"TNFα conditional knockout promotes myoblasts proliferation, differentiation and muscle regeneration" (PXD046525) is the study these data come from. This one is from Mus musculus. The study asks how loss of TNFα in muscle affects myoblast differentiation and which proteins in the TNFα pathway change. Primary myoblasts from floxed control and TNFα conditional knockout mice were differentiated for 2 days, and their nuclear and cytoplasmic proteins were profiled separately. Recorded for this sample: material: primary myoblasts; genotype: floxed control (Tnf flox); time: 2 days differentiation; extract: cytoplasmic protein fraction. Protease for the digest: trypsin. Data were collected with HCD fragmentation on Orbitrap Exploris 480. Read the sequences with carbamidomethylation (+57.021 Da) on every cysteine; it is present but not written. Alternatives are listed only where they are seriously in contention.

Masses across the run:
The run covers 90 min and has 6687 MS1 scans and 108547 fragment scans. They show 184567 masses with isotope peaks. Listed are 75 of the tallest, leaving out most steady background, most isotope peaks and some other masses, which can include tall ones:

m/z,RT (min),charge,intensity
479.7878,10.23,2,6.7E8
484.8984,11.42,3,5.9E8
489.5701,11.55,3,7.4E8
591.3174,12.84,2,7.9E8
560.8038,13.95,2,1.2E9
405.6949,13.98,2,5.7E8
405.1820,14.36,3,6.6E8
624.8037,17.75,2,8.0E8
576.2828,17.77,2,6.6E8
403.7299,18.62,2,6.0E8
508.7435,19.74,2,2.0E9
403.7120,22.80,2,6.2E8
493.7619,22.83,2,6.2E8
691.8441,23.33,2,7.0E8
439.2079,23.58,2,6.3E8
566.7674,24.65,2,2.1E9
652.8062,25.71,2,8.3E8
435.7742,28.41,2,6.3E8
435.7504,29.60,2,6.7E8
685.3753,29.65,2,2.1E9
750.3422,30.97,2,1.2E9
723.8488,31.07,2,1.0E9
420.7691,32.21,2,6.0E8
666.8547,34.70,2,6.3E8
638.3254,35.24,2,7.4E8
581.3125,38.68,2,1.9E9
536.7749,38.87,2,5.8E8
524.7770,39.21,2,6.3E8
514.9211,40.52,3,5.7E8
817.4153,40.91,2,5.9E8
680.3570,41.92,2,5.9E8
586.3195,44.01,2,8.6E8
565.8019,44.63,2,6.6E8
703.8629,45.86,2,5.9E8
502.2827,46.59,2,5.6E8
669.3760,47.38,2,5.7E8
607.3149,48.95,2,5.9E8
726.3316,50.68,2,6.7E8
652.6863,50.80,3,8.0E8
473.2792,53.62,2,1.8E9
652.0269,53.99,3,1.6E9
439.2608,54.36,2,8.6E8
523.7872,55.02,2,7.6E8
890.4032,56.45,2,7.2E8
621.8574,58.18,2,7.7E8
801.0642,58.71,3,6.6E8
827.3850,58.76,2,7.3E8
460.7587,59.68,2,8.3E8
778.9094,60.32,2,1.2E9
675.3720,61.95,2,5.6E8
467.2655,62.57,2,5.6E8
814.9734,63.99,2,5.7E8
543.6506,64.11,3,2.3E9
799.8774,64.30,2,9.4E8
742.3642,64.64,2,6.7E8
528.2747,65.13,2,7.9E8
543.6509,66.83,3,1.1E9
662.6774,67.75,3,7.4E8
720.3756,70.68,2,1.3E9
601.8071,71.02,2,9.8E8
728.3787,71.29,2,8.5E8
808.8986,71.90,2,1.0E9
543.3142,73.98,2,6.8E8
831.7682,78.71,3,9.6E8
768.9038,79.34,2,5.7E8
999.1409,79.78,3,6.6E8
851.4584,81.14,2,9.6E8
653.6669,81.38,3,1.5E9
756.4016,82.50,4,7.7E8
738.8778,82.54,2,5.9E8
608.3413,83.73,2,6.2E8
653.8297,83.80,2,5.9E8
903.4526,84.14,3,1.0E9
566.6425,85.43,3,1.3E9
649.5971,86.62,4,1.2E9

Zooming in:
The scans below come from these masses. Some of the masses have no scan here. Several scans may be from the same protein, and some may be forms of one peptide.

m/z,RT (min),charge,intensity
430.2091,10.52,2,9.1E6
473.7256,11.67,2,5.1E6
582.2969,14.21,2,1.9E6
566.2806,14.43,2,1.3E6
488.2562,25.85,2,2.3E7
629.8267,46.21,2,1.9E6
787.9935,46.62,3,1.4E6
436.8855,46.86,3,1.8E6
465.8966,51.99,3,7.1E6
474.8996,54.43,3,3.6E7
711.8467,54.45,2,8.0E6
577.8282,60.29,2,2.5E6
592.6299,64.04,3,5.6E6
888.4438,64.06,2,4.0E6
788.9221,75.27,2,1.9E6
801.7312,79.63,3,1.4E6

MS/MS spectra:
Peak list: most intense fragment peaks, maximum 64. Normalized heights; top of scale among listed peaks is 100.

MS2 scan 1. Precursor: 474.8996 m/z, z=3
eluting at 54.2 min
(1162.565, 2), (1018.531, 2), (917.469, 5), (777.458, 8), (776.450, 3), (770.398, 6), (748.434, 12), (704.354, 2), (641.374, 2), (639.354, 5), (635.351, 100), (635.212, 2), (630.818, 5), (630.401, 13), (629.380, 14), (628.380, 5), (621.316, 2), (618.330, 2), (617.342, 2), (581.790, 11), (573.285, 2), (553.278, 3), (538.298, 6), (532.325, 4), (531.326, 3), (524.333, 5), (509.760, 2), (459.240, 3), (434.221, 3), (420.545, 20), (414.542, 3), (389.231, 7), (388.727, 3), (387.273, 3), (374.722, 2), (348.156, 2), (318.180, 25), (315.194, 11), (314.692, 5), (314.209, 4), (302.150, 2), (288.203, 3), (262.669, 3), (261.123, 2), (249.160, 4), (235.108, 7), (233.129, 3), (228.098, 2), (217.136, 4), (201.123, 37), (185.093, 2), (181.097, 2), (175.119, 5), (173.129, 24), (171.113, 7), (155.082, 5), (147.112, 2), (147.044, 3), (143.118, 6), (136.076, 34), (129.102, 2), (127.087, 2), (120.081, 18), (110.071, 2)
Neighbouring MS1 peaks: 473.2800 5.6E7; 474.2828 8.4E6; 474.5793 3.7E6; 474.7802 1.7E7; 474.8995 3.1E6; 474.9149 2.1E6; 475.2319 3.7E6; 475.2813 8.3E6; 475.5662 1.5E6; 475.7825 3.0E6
Best hit: YPGSTFMDHVLR (prob. 99%)
Peak annotations: 175.119 is y1 +R | 288.203 is y2 +L | 387.273 is y3 +V | 524.333 is y4 +H | 262.669 is y4^2 | 639.354 is y5 +D | 770.398 is y6 +M | 917.469 is y7 +F | 459.240 is y7^2 | 1018.531 is y8 +T | 509.760 is y8^2 | 553.278 is y9^2 +S | 1162.565 is y10 +G | 581.790 is y10^2 | 420.545 is y11^3 +P | 261.123 is b2 +YP | 573.285 is y10-NH3^2 | 621.316 is y11-H2O^2 | 233.129 is a2 | 110.071 is imm(H) | 120.081 is imm(F) | 136.076 is imm(Y)

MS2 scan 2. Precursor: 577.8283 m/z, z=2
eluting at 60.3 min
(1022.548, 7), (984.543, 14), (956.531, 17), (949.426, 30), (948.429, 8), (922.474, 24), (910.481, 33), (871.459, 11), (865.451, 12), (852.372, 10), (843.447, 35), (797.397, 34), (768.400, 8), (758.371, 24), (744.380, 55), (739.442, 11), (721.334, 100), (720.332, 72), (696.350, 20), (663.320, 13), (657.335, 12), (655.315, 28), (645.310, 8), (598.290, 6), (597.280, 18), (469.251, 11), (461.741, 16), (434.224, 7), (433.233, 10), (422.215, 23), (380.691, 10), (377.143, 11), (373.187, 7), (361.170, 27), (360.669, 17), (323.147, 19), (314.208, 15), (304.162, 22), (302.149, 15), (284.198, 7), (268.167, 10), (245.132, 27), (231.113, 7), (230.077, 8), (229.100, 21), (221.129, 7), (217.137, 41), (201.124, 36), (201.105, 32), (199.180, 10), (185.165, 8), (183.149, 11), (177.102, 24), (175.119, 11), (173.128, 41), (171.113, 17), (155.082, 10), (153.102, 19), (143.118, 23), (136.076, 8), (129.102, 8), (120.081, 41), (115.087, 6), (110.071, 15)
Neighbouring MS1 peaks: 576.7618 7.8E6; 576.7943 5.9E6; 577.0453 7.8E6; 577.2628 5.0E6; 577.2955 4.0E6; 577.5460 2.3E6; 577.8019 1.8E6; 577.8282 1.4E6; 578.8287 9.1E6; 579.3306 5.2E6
Best hit: AVLLYEYVGK (prob. 90%)
Peak annotations: 758.371 is y6 | 871.459 is y7 +L | 984.543 is y8 +L | 171.113 is b2 +AV | 284.198 is b3 +L | 129.102 is y1-H2O | 153.102 is b2-H2O | 143.118 is a2 | 136.076 is imm(Y)
Likely co-fragmented peptide: GQHVPGSPFQFTVGPLGEGGAHK [z=4] - 323.147 is b3 | 422.215 is b4 | 469.251 is y5 | 655.315 is y7 | 663.320 is b7 | 768.400 is y8 | 865.451 is y9 | 922.474 is y10

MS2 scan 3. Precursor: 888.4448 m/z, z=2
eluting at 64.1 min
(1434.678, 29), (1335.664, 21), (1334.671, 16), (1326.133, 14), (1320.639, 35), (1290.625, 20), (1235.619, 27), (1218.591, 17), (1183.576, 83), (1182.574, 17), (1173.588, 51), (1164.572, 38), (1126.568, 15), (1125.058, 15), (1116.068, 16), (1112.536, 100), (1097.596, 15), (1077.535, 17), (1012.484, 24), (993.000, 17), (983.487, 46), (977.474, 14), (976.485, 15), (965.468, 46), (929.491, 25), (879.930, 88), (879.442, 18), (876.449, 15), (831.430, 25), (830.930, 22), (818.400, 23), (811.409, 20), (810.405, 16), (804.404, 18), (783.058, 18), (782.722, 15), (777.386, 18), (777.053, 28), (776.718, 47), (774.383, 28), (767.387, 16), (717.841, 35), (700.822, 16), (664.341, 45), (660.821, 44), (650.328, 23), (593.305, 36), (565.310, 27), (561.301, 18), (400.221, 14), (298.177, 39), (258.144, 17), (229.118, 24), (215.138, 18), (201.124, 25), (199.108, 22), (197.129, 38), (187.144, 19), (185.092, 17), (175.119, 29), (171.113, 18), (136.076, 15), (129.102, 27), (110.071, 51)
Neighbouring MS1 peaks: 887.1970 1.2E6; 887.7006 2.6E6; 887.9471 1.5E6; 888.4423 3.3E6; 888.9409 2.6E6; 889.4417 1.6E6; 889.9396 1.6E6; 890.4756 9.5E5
Best hit: DLLNHAFFQEETGVR (prob. 99%)
Peak annotations: 175.119 is y1 +R | 561.301 is y5 | 818.400 is y7 +QE | 965.468 is y8 +F | 1112.536 is y9 +F | 1183.576 is y10 +A | 1320.639 is y11 +H | 660.821 is y11^2 | 1434.678 is y12 +N | 717.841 is y12^2 | 774.383 is y13^2 +L | 830.930 is y14^2 +L | 229.118 is b2 +DL | 593.305 is b5 +LNH | 664.341 is b6 +A | 811.409 is b7 +F | 201.124 is a2 | 565.310 is a5 | 879.442 is parent-H2O^2 | 879.930 is parent-NH3^2 | 258.144 is internal TGV | 110.071 is imm(H) | 831.430 is y14^2 iso1

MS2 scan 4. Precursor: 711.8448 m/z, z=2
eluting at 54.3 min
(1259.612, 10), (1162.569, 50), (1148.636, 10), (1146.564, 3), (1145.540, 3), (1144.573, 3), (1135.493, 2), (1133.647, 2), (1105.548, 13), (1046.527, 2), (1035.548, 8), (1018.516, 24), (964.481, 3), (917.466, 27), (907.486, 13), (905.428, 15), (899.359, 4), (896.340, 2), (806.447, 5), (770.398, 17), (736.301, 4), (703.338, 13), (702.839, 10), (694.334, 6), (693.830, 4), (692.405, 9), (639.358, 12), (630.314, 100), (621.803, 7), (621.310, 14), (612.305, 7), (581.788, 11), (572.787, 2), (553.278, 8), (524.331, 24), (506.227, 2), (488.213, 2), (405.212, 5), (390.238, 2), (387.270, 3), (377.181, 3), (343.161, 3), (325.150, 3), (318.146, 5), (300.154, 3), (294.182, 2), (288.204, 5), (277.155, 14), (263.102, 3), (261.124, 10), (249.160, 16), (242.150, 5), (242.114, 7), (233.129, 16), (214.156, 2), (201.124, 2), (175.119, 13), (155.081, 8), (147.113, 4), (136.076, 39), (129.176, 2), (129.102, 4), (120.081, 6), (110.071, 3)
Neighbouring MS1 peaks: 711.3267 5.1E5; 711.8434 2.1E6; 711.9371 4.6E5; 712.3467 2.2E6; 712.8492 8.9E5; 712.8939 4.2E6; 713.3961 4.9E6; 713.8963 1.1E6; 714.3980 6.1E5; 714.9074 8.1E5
Same neutral mass as scan 1, at another charge and at about the same time. Shared peaks include that scan's y4, y5, y6, y7, y8, y9^2, y10 and y10^2.
Best hit: YPGSTFMDHVLR (prob. 99%)
Peak annotations: 175.119 is y1 +R | 288.204 is y2 +L | 387.270 is y3 +V | 524.331 is y4 +H | 639.358 is y5 +D | 770.398 is y6 +M | 917.466 is y7 +F | 1018.516 is y8 +T | 1105.548 is y9 +S | 553.278 is y9^2 | 1162.569 is y10 +G | 581.788 is y10^2 | 1259.612 is y11 +P | 630.314 is y11^2 | 261.124 is b2 +YP | 318.146 is b3 +G | 506.227 is b5 +ST | 899.359 is b8 +FMD | 1135.493 is b10 +HV | 1145.540 is y10-NH3 | 572.787 is y10-H2O^2 | 621.310 is y11-H2O^2 | 621.803 is y11-NH3^2 | 488.213 is b5-H2O | 233.129 is a2 | 702.839 is parent-H2O^2 | 703.338 is parent-NH3^2 | 155.081 is internal PG | 242.114 is internal PGS | 343.161 is internal PGST | 110.071 is imm(H) | 120.081 is imm(F) | 136.076 is imm(Y)

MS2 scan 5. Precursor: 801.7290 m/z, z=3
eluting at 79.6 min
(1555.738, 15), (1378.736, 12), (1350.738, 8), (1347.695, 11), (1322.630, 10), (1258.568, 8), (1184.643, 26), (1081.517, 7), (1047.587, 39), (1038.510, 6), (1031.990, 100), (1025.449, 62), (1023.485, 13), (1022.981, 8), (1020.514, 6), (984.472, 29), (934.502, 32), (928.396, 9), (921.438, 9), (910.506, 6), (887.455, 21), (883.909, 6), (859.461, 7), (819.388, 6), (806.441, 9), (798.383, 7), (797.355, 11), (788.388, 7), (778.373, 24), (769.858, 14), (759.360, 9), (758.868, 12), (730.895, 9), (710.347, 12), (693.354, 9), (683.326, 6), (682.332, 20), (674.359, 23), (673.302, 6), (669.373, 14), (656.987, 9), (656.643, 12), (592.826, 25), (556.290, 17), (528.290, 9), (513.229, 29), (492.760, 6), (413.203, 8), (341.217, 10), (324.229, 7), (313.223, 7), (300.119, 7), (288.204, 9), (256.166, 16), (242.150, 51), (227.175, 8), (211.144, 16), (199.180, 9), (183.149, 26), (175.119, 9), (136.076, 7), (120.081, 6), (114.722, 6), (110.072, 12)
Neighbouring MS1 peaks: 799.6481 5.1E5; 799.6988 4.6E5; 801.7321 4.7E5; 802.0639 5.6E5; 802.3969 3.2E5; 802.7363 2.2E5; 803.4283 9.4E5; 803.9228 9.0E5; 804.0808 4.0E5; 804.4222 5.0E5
Best hit: GAIVPAQEVPPPTVPMDYSWAR plus a sodium ion in place of a proton (+21.982 Da), site not determined (prob. 90%)
Peak annotations: 175.119 is y1 +R | 682.332 is y5 | 797.355 is y6 +D | 928.396 is y7 +M | 1025.449 is y8 +P | 513.229 is y8^2 | 1322.630 is y11 +PTV | 710.347 is y12^2 +P | 758.868 is y13^2 +P | 883.909 is y15^2 +E(+21.98)V | 1031.990 is y18^2 +PAQ | 1081.517 is y19^2 +V | 242.150 is b3 +GAI | 341.217 is b4 +V | 788.388 is b8 | 887.455 is b9 +V | 1378.736 is b14 | 1022.981 is y18-H2O^2 | 1023.485 is y18-NH3^2 | 313.223 is a4 | 859.461 is a9 | 1350.738 is a14 | 136.076 is imm(Y)

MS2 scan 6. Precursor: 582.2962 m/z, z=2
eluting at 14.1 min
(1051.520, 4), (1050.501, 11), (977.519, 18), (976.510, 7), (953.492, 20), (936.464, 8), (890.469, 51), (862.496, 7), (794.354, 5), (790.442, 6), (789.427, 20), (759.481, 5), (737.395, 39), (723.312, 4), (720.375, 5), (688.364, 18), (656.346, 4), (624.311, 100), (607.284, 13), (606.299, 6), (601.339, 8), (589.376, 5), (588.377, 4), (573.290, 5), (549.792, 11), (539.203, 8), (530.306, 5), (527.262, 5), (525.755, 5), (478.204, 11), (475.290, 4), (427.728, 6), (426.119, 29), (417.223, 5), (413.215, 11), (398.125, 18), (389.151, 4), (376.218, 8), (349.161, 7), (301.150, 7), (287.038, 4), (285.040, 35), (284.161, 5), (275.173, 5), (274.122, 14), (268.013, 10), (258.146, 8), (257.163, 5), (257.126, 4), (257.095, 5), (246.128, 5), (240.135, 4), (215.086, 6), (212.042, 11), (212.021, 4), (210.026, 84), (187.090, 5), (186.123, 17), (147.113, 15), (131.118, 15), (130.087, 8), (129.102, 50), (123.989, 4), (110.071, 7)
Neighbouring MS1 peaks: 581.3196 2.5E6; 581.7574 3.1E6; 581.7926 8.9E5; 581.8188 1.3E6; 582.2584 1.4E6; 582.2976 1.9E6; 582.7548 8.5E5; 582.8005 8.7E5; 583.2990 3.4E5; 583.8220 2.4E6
Best hit: ICTTSAIQNR (prob. 99%)
Peak annotations: 417.223 is y3 +QNR | 530.306 is y4 +I | 601.339 is y5 +A | 688.364 is y6 +S | 789.427 is y7 +T | 890.469 is y8 +T | 1050.501 is y9 +C | 525.755 is y9^2 | 274.122 is b2 +IC | 246.128 is a2 | 573.290 is parent-H2O^2

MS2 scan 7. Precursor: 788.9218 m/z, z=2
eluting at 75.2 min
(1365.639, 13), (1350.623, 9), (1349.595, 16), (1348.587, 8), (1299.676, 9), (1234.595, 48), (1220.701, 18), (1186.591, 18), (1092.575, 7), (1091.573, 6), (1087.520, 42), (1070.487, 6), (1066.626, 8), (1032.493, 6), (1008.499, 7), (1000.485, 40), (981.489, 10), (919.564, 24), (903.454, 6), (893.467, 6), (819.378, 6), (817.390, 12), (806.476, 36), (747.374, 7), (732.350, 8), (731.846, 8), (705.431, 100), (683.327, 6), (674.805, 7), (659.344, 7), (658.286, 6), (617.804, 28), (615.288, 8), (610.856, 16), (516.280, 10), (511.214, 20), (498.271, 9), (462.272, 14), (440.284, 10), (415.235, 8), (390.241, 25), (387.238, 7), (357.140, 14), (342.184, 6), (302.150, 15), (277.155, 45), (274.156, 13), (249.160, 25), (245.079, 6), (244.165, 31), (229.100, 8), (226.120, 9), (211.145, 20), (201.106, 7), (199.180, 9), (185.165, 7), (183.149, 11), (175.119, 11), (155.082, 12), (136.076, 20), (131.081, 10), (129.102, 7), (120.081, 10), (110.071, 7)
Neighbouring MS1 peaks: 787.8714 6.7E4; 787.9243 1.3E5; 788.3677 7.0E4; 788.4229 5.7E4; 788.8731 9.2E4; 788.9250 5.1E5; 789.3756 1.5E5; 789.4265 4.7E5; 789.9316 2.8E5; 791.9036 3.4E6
Best hit: (-17.03)-QSGTPGFLTPPAPVPK (prob. 99%)
Peak annotations: 244.165 is y2 +PK | 440.284 is y4 +PV | 705.431 is y7 +PPA | 806.476 is y8 +T | 919.564 is y9 +L | 1066.626 is y10 +F | 1220.701 is y12 +PG | 610.856 is y12^2 | 357.140 is b4 | 511.214 is b6 +PG | 658.286 is b7 +F | 1234.595 is b13 | 129.102 is y1-H2O | 302.150 is internal PGF | 415.235 is internal PGFL | 462.272 is internal PPAPV | 516.280 is internal PGFLT | 120.081 is imm(F)

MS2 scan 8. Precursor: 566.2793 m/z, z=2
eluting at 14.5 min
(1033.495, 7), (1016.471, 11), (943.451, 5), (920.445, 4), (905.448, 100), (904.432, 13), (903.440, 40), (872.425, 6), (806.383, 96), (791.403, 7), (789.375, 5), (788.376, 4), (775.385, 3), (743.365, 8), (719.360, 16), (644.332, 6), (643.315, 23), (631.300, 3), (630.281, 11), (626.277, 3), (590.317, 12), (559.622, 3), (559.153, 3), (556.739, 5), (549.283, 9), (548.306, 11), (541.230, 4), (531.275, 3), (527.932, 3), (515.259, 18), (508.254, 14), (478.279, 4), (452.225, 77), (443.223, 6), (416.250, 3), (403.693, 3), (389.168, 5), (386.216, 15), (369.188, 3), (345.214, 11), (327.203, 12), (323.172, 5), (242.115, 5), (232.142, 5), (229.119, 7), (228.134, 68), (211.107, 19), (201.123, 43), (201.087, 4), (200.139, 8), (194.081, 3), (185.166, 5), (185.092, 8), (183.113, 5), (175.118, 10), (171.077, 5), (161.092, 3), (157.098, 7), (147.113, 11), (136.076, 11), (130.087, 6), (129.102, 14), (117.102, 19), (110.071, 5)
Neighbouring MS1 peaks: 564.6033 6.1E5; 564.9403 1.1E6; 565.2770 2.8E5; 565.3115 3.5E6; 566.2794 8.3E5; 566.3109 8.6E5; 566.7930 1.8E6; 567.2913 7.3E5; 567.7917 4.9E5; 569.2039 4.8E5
Best hit: DLPSESSAPTK (prob. 99%)
Peak annotations: 147.113 is y1 +K | 345.214 is y3 +PT | 416.250 is y4 +A | 590.317 is y6 +SS | 719.360 is y7 +E | 806.383 is y8 +S | 403.693 is y8^2 | 903.440 is y9 +P | 452.225 is y9^2 | 229.119 is b2 +DL | 129.102 is y1-H2O | 130.087 is y1-NH3 | 327.203 is y3-H2O | 788.376 is y8-H2O | 789.375 is y8-NH3 | 443.223 is y9-H2O^2 | 211.107 is b2-H2O | 201.123 is a2 | 157.098 is internal PS-CO | 185.092 is internal PS
Likely co-fragmented peptide: STAEIDAPDGR [z=2] - 175.118 is y1 | 232.142 is y2 | 389.168 is b4 | 515.259 is y5 | 630.281 is y6 | 743.365 is y7 | 943.451 is y9

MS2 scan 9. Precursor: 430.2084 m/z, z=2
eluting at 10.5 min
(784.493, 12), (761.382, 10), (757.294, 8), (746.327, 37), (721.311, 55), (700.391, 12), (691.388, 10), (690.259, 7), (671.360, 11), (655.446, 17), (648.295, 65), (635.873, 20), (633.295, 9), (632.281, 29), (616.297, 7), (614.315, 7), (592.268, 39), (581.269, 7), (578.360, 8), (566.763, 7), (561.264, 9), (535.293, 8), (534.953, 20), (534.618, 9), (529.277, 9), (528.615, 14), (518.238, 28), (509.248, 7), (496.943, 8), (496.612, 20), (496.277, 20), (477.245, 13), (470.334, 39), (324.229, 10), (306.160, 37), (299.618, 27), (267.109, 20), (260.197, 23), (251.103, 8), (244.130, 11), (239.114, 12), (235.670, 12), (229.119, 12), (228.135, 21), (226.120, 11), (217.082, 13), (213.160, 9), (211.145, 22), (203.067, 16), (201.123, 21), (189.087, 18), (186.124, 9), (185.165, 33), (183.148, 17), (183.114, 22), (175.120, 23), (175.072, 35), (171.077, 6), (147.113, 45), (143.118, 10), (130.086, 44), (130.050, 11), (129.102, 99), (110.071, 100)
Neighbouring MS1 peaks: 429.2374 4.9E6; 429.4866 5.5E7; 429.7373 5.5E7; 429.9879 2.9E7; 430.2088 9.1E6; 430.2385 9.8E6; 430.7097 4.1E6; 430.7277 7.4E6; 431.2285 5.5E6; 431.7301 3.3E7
Best hit: INNPDMR (prob. 80%)
Peak annotations: 175.120 is y1 +R | 306.160 is y2 +M | 518.238 is y4 +PD | 632.281 is y5 +N | 746.327 is y6 +N | 228.135 is b2 +IN

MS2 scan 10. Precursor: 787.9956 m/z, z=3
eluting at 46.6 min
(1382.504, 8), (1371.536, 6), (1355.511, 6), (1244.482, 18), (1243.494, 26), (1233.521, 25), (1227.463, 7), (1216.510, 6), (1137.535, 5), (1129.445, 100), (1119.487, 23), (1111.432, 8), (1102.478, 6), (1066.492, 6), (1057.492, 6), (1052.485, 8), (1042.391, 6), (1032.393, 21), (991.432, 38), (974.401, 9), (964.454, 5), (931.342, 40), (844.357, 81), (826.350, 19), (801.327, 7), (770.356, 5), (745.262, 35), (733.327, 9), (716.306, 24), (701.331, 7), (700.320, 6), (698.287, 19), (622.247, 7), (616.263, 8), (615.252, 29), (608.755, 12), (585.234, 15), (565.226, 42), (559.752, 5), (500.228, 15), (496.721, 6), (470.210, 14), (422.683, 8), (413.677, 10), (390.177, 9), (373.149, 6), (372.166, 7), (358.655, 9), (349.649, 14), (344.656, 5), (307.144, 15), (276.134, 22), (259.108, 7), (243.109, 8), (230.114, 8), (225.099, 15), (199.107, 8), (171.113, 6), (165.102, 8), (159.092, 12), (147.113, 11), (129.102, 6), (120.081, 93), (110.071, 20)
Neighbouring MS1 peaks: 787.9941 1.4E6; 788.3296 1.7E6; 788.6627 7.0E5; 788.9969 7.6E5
Best hit: HSFQDTQFQNPTWCDYCK (prob. 99%)
Peak annotations: 147.113 is y1 +K | 307.144 is y2 +C | 470.210 is y3 +Y | 585.234 is y4 +D | 745.262 is y5 +C | 931.342 is y6 +W | 1032.393 is y7 +T | 1129.445 is y8 +P | 565.226 is y8^2 | 1243.494 is y9 +N | 622.247 is y9^2 | 1371.536 is y10 +Q | 225.099 is b2 +HS | 372.166 is b3 +F | 500.228 is b4 +Q | 615.252 is b5 +D | 716.306 is b6 +T | 358.655 is b6^2 | 844.357 is b7 +Q | 422.683 is b7^2 | 991.432 is b8 +F | 1119.487 is b9 +Q | 1233.521 is b10 +N | 129.102 is y1-H2O | 1111.432 is y8-H2O | 698.287 is b6-H2O | 349.649 is b6-H2O^2 | 826.350 is b7-H2O | 413.677 is b7-H2O^2 | 974.401 is b8-NH3 | 1102.478 is b9-NH3 | 1216.510 is b10-NH3 | 608.755 is b10-NH3^2 | 171.113 is internal PT-CO | 199.107 is internal PT | 230.114 is internal TQ | 243.109 is internal QN | 276.134 is internal FQ | 390.177 is internal FQN | 110.071 is imm(H) | 120.081 is imm(F) | 159.092 is imm(W)

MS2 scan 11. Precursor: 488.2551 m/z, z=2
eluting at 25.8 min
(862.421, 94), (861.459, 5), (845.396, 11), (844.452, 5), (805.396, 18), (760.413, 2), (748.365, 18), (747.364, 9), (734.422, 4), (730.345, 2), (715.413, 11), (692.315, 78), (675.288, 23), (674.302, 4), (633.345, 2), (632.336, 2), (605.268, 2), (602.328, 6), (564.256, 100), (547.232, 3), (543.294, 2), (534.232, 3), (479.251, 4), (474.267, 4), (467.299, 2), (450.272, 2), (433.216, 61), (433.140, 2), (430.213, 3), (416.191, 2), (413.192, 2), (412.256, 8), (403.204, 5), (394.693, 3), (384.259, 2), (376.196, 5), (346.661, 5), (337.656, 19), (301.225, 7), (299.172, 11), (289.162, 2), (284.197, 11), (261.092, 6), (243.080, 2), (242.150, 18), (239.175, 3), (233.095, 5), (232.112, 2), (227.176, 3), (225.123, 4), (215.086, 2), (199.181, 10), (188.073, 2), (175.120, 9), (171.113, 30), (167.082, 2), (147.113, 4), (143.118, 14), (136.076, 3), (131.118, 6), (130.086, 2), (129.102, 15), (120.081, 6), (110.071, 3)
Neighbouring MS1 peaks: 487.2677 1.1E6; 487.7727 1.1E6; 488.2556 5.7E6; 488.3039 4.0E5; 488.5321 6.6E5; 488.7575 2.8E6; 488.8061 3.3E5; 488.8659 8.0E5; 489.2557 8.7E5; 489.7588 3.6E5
Best hit: IGLQMGSNR (prob. 99%)
Peak annotations: 175.120 is y1 +R | 289.162 is y2 +N | 376.196 is y3 +S | 433.216 is y4 +G | 564.256 is y5 +M | 692.315 is y6 +Q | 346.661 is y6^2 | 805.396 is y7 +L | 403.204 is y7^2 | 862.421 is y8 +G | 171.113 is b2 +IG | 284.197 is b3 +L | 412.256 is b4 +Q | 543.294 is b5 +M | 416.191 is y4-NH3 | 547.232 is y5-NH3 | 674.302 is y6-H2O | 675.288 is y6-NH3 | 337.656 is y6-H2O^2 | 394.693 is y7-NH3^2 | 845.396 is y8-NH3 | 143.118 is a2 | 384.259 is a4 | 479.251 is parent-H2O^2 | 242.150 is internal LQ | 299.172 is internal GLQ | 430.213 is internal GLQM

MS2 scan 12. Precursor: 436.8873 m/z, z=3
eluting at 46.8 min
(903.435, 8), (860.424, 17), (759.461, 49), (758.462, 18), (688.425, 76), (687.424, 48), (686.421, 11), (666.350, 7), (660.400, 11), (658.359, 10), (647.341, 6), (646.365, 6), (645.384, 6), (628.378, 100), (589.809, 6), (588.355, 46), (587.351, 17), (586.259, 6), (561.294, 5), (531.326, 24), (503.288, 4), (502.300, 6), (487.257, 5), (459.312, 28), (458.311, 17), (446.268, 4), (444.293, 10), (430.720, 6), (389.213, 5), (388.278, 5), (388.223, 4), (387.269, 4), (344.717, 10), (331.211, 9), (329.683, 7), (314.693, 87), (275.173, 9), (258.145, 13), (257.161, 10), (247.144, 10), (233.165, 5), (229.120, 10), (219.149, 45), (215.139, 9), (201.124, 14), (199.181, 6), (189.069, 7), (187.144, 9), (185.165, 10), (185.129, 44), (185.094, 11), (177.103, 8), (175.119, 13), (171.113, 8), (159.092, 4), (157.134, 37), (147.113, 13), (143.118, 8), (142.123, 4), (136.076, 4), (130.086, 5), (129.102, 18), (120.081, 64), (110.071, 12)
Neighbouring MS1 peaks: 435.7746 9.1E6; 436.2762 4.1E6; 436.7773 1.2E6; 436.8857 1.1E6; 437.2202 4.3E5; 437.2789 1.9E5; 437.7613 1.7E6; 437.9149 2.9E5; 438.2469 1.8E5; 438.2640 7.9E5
Best hit: MGFIGHYLDQK (prob. 95%)
Peak annotations: 147.113 is y1 +K | 275.173 is y2 +Q | 503.288 is y4 +LD | 666.350 is y5 +Y | 860.424 is y7 +GH | 430.720 is y7^2 | 487.257 is y8^2 +I | 189.069 is b2 +MG | 129.102 is y1-H2O | 130.086 is y1-NH3 | 257.161 is y2-H2O | 258.145 is y2-NH3 | 110.071 is imm(H) | 120.081 is imm(F) | 136.076 is imm(Y)

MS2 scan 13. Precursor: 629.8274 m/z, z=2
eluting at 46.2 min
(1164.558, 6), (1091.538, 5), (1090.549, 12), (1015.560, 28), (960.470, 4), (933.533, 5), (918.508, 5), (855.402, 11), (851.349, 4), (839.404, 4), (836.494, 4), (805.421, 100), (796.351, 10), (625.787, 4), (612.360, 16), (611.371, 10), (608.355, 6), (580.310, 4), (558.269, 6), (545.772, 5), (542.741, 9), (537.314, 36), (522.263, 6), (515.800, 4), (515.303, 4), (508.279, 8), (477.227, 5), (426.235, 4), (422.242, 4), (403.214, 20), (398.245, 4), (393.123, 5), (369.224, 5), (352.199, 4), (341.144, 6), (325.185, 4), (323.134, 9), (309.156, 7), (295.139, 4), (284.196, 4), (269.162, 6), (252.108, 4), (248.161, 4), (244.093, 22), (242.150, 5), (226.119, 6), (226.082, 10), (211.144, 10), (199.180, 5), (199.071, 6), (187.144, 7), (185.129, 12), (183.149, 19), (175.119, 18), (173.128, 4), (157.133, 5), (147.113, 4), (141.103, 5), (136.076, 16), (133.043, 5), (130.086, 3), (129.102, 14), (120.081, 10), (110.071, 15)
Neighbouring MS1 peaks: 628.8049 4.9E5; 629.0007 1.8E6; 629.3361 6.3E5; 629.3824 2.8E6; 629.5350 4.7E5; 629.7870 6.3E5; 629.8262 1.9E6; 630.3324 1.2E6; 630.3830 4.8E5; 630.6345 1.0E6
Best hit: ENPLPQYLER (prob. 98%)
Peak annotations: 175.119 is y1 +R | 580.310 is y4 +YLE | 805.421 is y6 +PQ | 403.214 is y6^2 | 918.508 is y7 +L | 1015.560 is y8 +P | 508.279 is y8^2 | 244.093 is b2 +EN | 341.144 is b3 +P | 226.082 is b2-H2O | 323.134 is b3-H2O | 325.185 is internal NPL | 422.242 is internal NPLP | 136.076 is imm(Y)
Likely co-fragmented peptide: ATFHTPEAPPNLAPAPPR [z=3] - 369.224 is y3 | 537.314 is y5 | 558.269 is b5 | 608.355 is y6 | 855.402 is b8

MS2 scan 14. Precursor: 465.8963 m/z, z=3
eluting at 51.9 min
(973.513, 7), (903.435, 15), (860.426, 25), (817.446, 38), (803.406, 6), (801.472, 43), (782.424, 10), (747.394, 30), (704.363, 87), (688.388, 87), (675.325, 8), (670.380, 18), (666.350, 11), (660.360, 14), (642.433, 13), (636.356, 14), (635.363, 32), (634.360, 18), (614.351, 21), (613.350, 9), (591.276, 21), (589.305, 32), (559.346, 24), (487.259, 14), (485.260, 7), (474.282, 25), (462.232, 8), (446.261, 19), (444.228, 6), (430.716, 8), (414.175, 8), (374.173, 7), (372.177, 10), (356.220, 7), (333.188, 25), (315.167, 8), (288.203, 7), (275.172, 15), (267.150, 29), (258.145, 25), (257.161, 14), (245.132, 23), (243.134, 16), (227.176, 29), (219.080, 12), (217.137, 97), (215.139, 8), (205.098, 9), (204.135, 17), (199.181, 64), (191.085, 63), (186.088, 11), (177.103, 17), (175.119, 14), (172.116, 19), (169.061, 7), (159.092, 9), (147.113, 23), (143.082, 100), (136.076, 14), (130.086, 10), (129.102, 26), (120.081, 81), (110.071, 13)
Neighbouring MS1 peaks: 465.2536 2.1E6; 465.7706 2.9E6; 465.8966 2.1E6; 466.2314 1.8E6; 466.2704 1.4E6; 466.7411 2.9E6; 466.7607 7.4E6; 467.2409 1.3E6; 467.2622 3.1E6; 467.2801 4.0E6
Relative to scan 12, this peptide measures about 87.03 Da heavier. Recurring here: scan 12's y1, y2, y5, y7, y7^2 and y8^2.
Best hit: SMGFIGHYLDQK (prob. 99%)
Peak annotations: 147.113 is y1 +K | 275.172 is y2 +Q | 666.350 is y5 +YLD | 803.406 is y6 +H | 860.426 is y7 +G | 430.716 is y7^2 | 973.513 is y8 +I | 487.259 is y8^2 | 589.305 is y10^2 +GF | 219.080 is b2 +SM | 129.102 is y1-H2O | 130.086 is y1-NH3 | 257.161 is y2-H2O | 258.145 is y2-NH3 | 191.085 is a2 | 110.071 is imm(H) | 120.081 is imm(F) | 136.076 is imm(Y)
Likely co-fragmented peptide: MLEILEGK [z=2] - 204.135 is y2 | 245.132 is b2 | 374.173 is b3 | 446.261 is y4 | 559.346 is y5 | 688.388 is y6 | 801.472 is y7

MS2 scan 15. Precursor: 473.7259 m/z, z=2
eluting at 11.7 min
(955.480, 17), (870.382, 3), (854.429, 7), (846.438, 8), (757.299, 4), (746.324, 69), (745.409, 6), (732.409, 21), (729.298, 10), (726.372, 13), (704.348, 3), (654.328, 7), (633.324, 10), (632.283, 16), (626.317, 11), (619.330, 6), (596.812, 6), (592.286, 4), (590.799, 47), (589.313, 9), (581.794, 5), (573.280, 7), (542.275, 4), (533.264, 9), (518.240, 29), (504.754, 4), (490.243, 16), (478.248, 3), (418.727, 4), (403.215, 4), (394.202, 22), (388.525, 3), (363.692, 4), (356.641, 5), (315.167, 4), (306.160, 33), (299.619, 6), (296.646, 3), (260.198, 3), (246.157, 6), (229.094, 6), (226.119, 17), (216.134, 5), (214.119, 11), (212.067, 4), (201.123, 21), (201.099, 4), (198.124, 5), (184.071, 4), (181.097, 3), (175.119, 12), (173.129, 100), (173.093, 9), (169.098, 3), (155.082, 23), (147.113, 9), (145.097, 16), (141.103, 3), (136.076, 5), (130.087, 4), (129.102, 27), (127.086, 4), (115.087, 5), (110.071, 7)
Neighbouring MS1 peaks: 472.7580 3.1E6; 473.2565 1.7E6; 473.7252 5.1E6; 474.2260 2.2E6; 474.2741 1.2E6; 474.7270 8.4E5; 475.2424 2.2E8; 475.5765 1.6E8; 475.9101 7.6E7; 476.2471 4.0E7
Best hit: SINNPDMR (prob. 99%)
Peak annotations: 175.119 is y1 +R | 306.160 is y2 +M | 518.240 is y4 +PD | 632.283 is y5 +N | 746.324 is y6 +N | 201.123 is b2 +SI | 315.167 is b3 +N | 729.298 is y6-NH3 | 173.129 is a2

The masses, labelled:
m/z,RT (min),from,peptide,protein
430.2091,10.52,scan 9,INNPDMR (uncertain),"Acly, if the peptide is right"
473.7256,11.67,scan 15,SINNPDMR,Acly
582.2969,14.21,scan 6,ICTTSAIQNR,Acly
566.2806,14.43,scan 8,DLPSESSAPTK,Pdzd8
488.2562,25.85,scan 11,IGLQMGSNR,Tagln
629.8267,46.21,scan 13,ENPLPQYLER,Natd1
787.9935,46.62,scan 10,HSFQDTQFQNPTWCDYCK,Pdzd8
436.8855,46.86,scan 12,MGFIGHYLDQK,Acly
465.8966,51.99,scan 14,SMGFIGHYLDQK,Acly
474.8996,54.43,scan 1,YPGSTFMDHVLR,Acly
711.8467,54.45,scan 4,YPGSTFMDHVLR,Acly
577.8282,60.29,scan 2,AVLLYEYVGK,Natd1
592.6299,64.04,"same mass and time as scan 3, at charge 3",DLLNHAFFQEETGVR,Wnk1
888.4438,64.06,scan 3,DLLNHAFFQEETGVR,Wnk1
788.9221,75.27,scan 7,(-17.03)-QSGTPGFLTPPAPVPK,Wnk1
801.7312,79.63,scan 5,"GAIVPAQEVPPPTVPMDYSWAR plus a sodium ion in place of a proton (+21.982 Da), site not determined",Acly

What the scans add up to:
- Scans 1, 4, 5, 6, 12, 14 and 15: 6 peptides of ATP-citrate synthase (Acly, Q91V92). These scans cover residues 19-28, 682-693, 798-819, 969-976 and 1056-1067 of its 1091 residues. Scan 9 may belong here too.
- Scans 2 and 13: 2 peptides of Protein NATD1 (Natd1, Q9DBW3). These scans cover residues 38-47 and 98-107 of its 110 residues.
- Scans 3 and 7: 2 peptides of Serine/threonine-protein kinase WNK1 (Wnk1, P83741). These scans cover residues 9-24 and 472-486 of its 2377 residues.
- Scans 8 and 10: 2 peptides of PDZ domain-containing protein 8 (Pdzd8, B9EJ80). These scans cover residues 653-663 and 834-851 of its 1147 residues.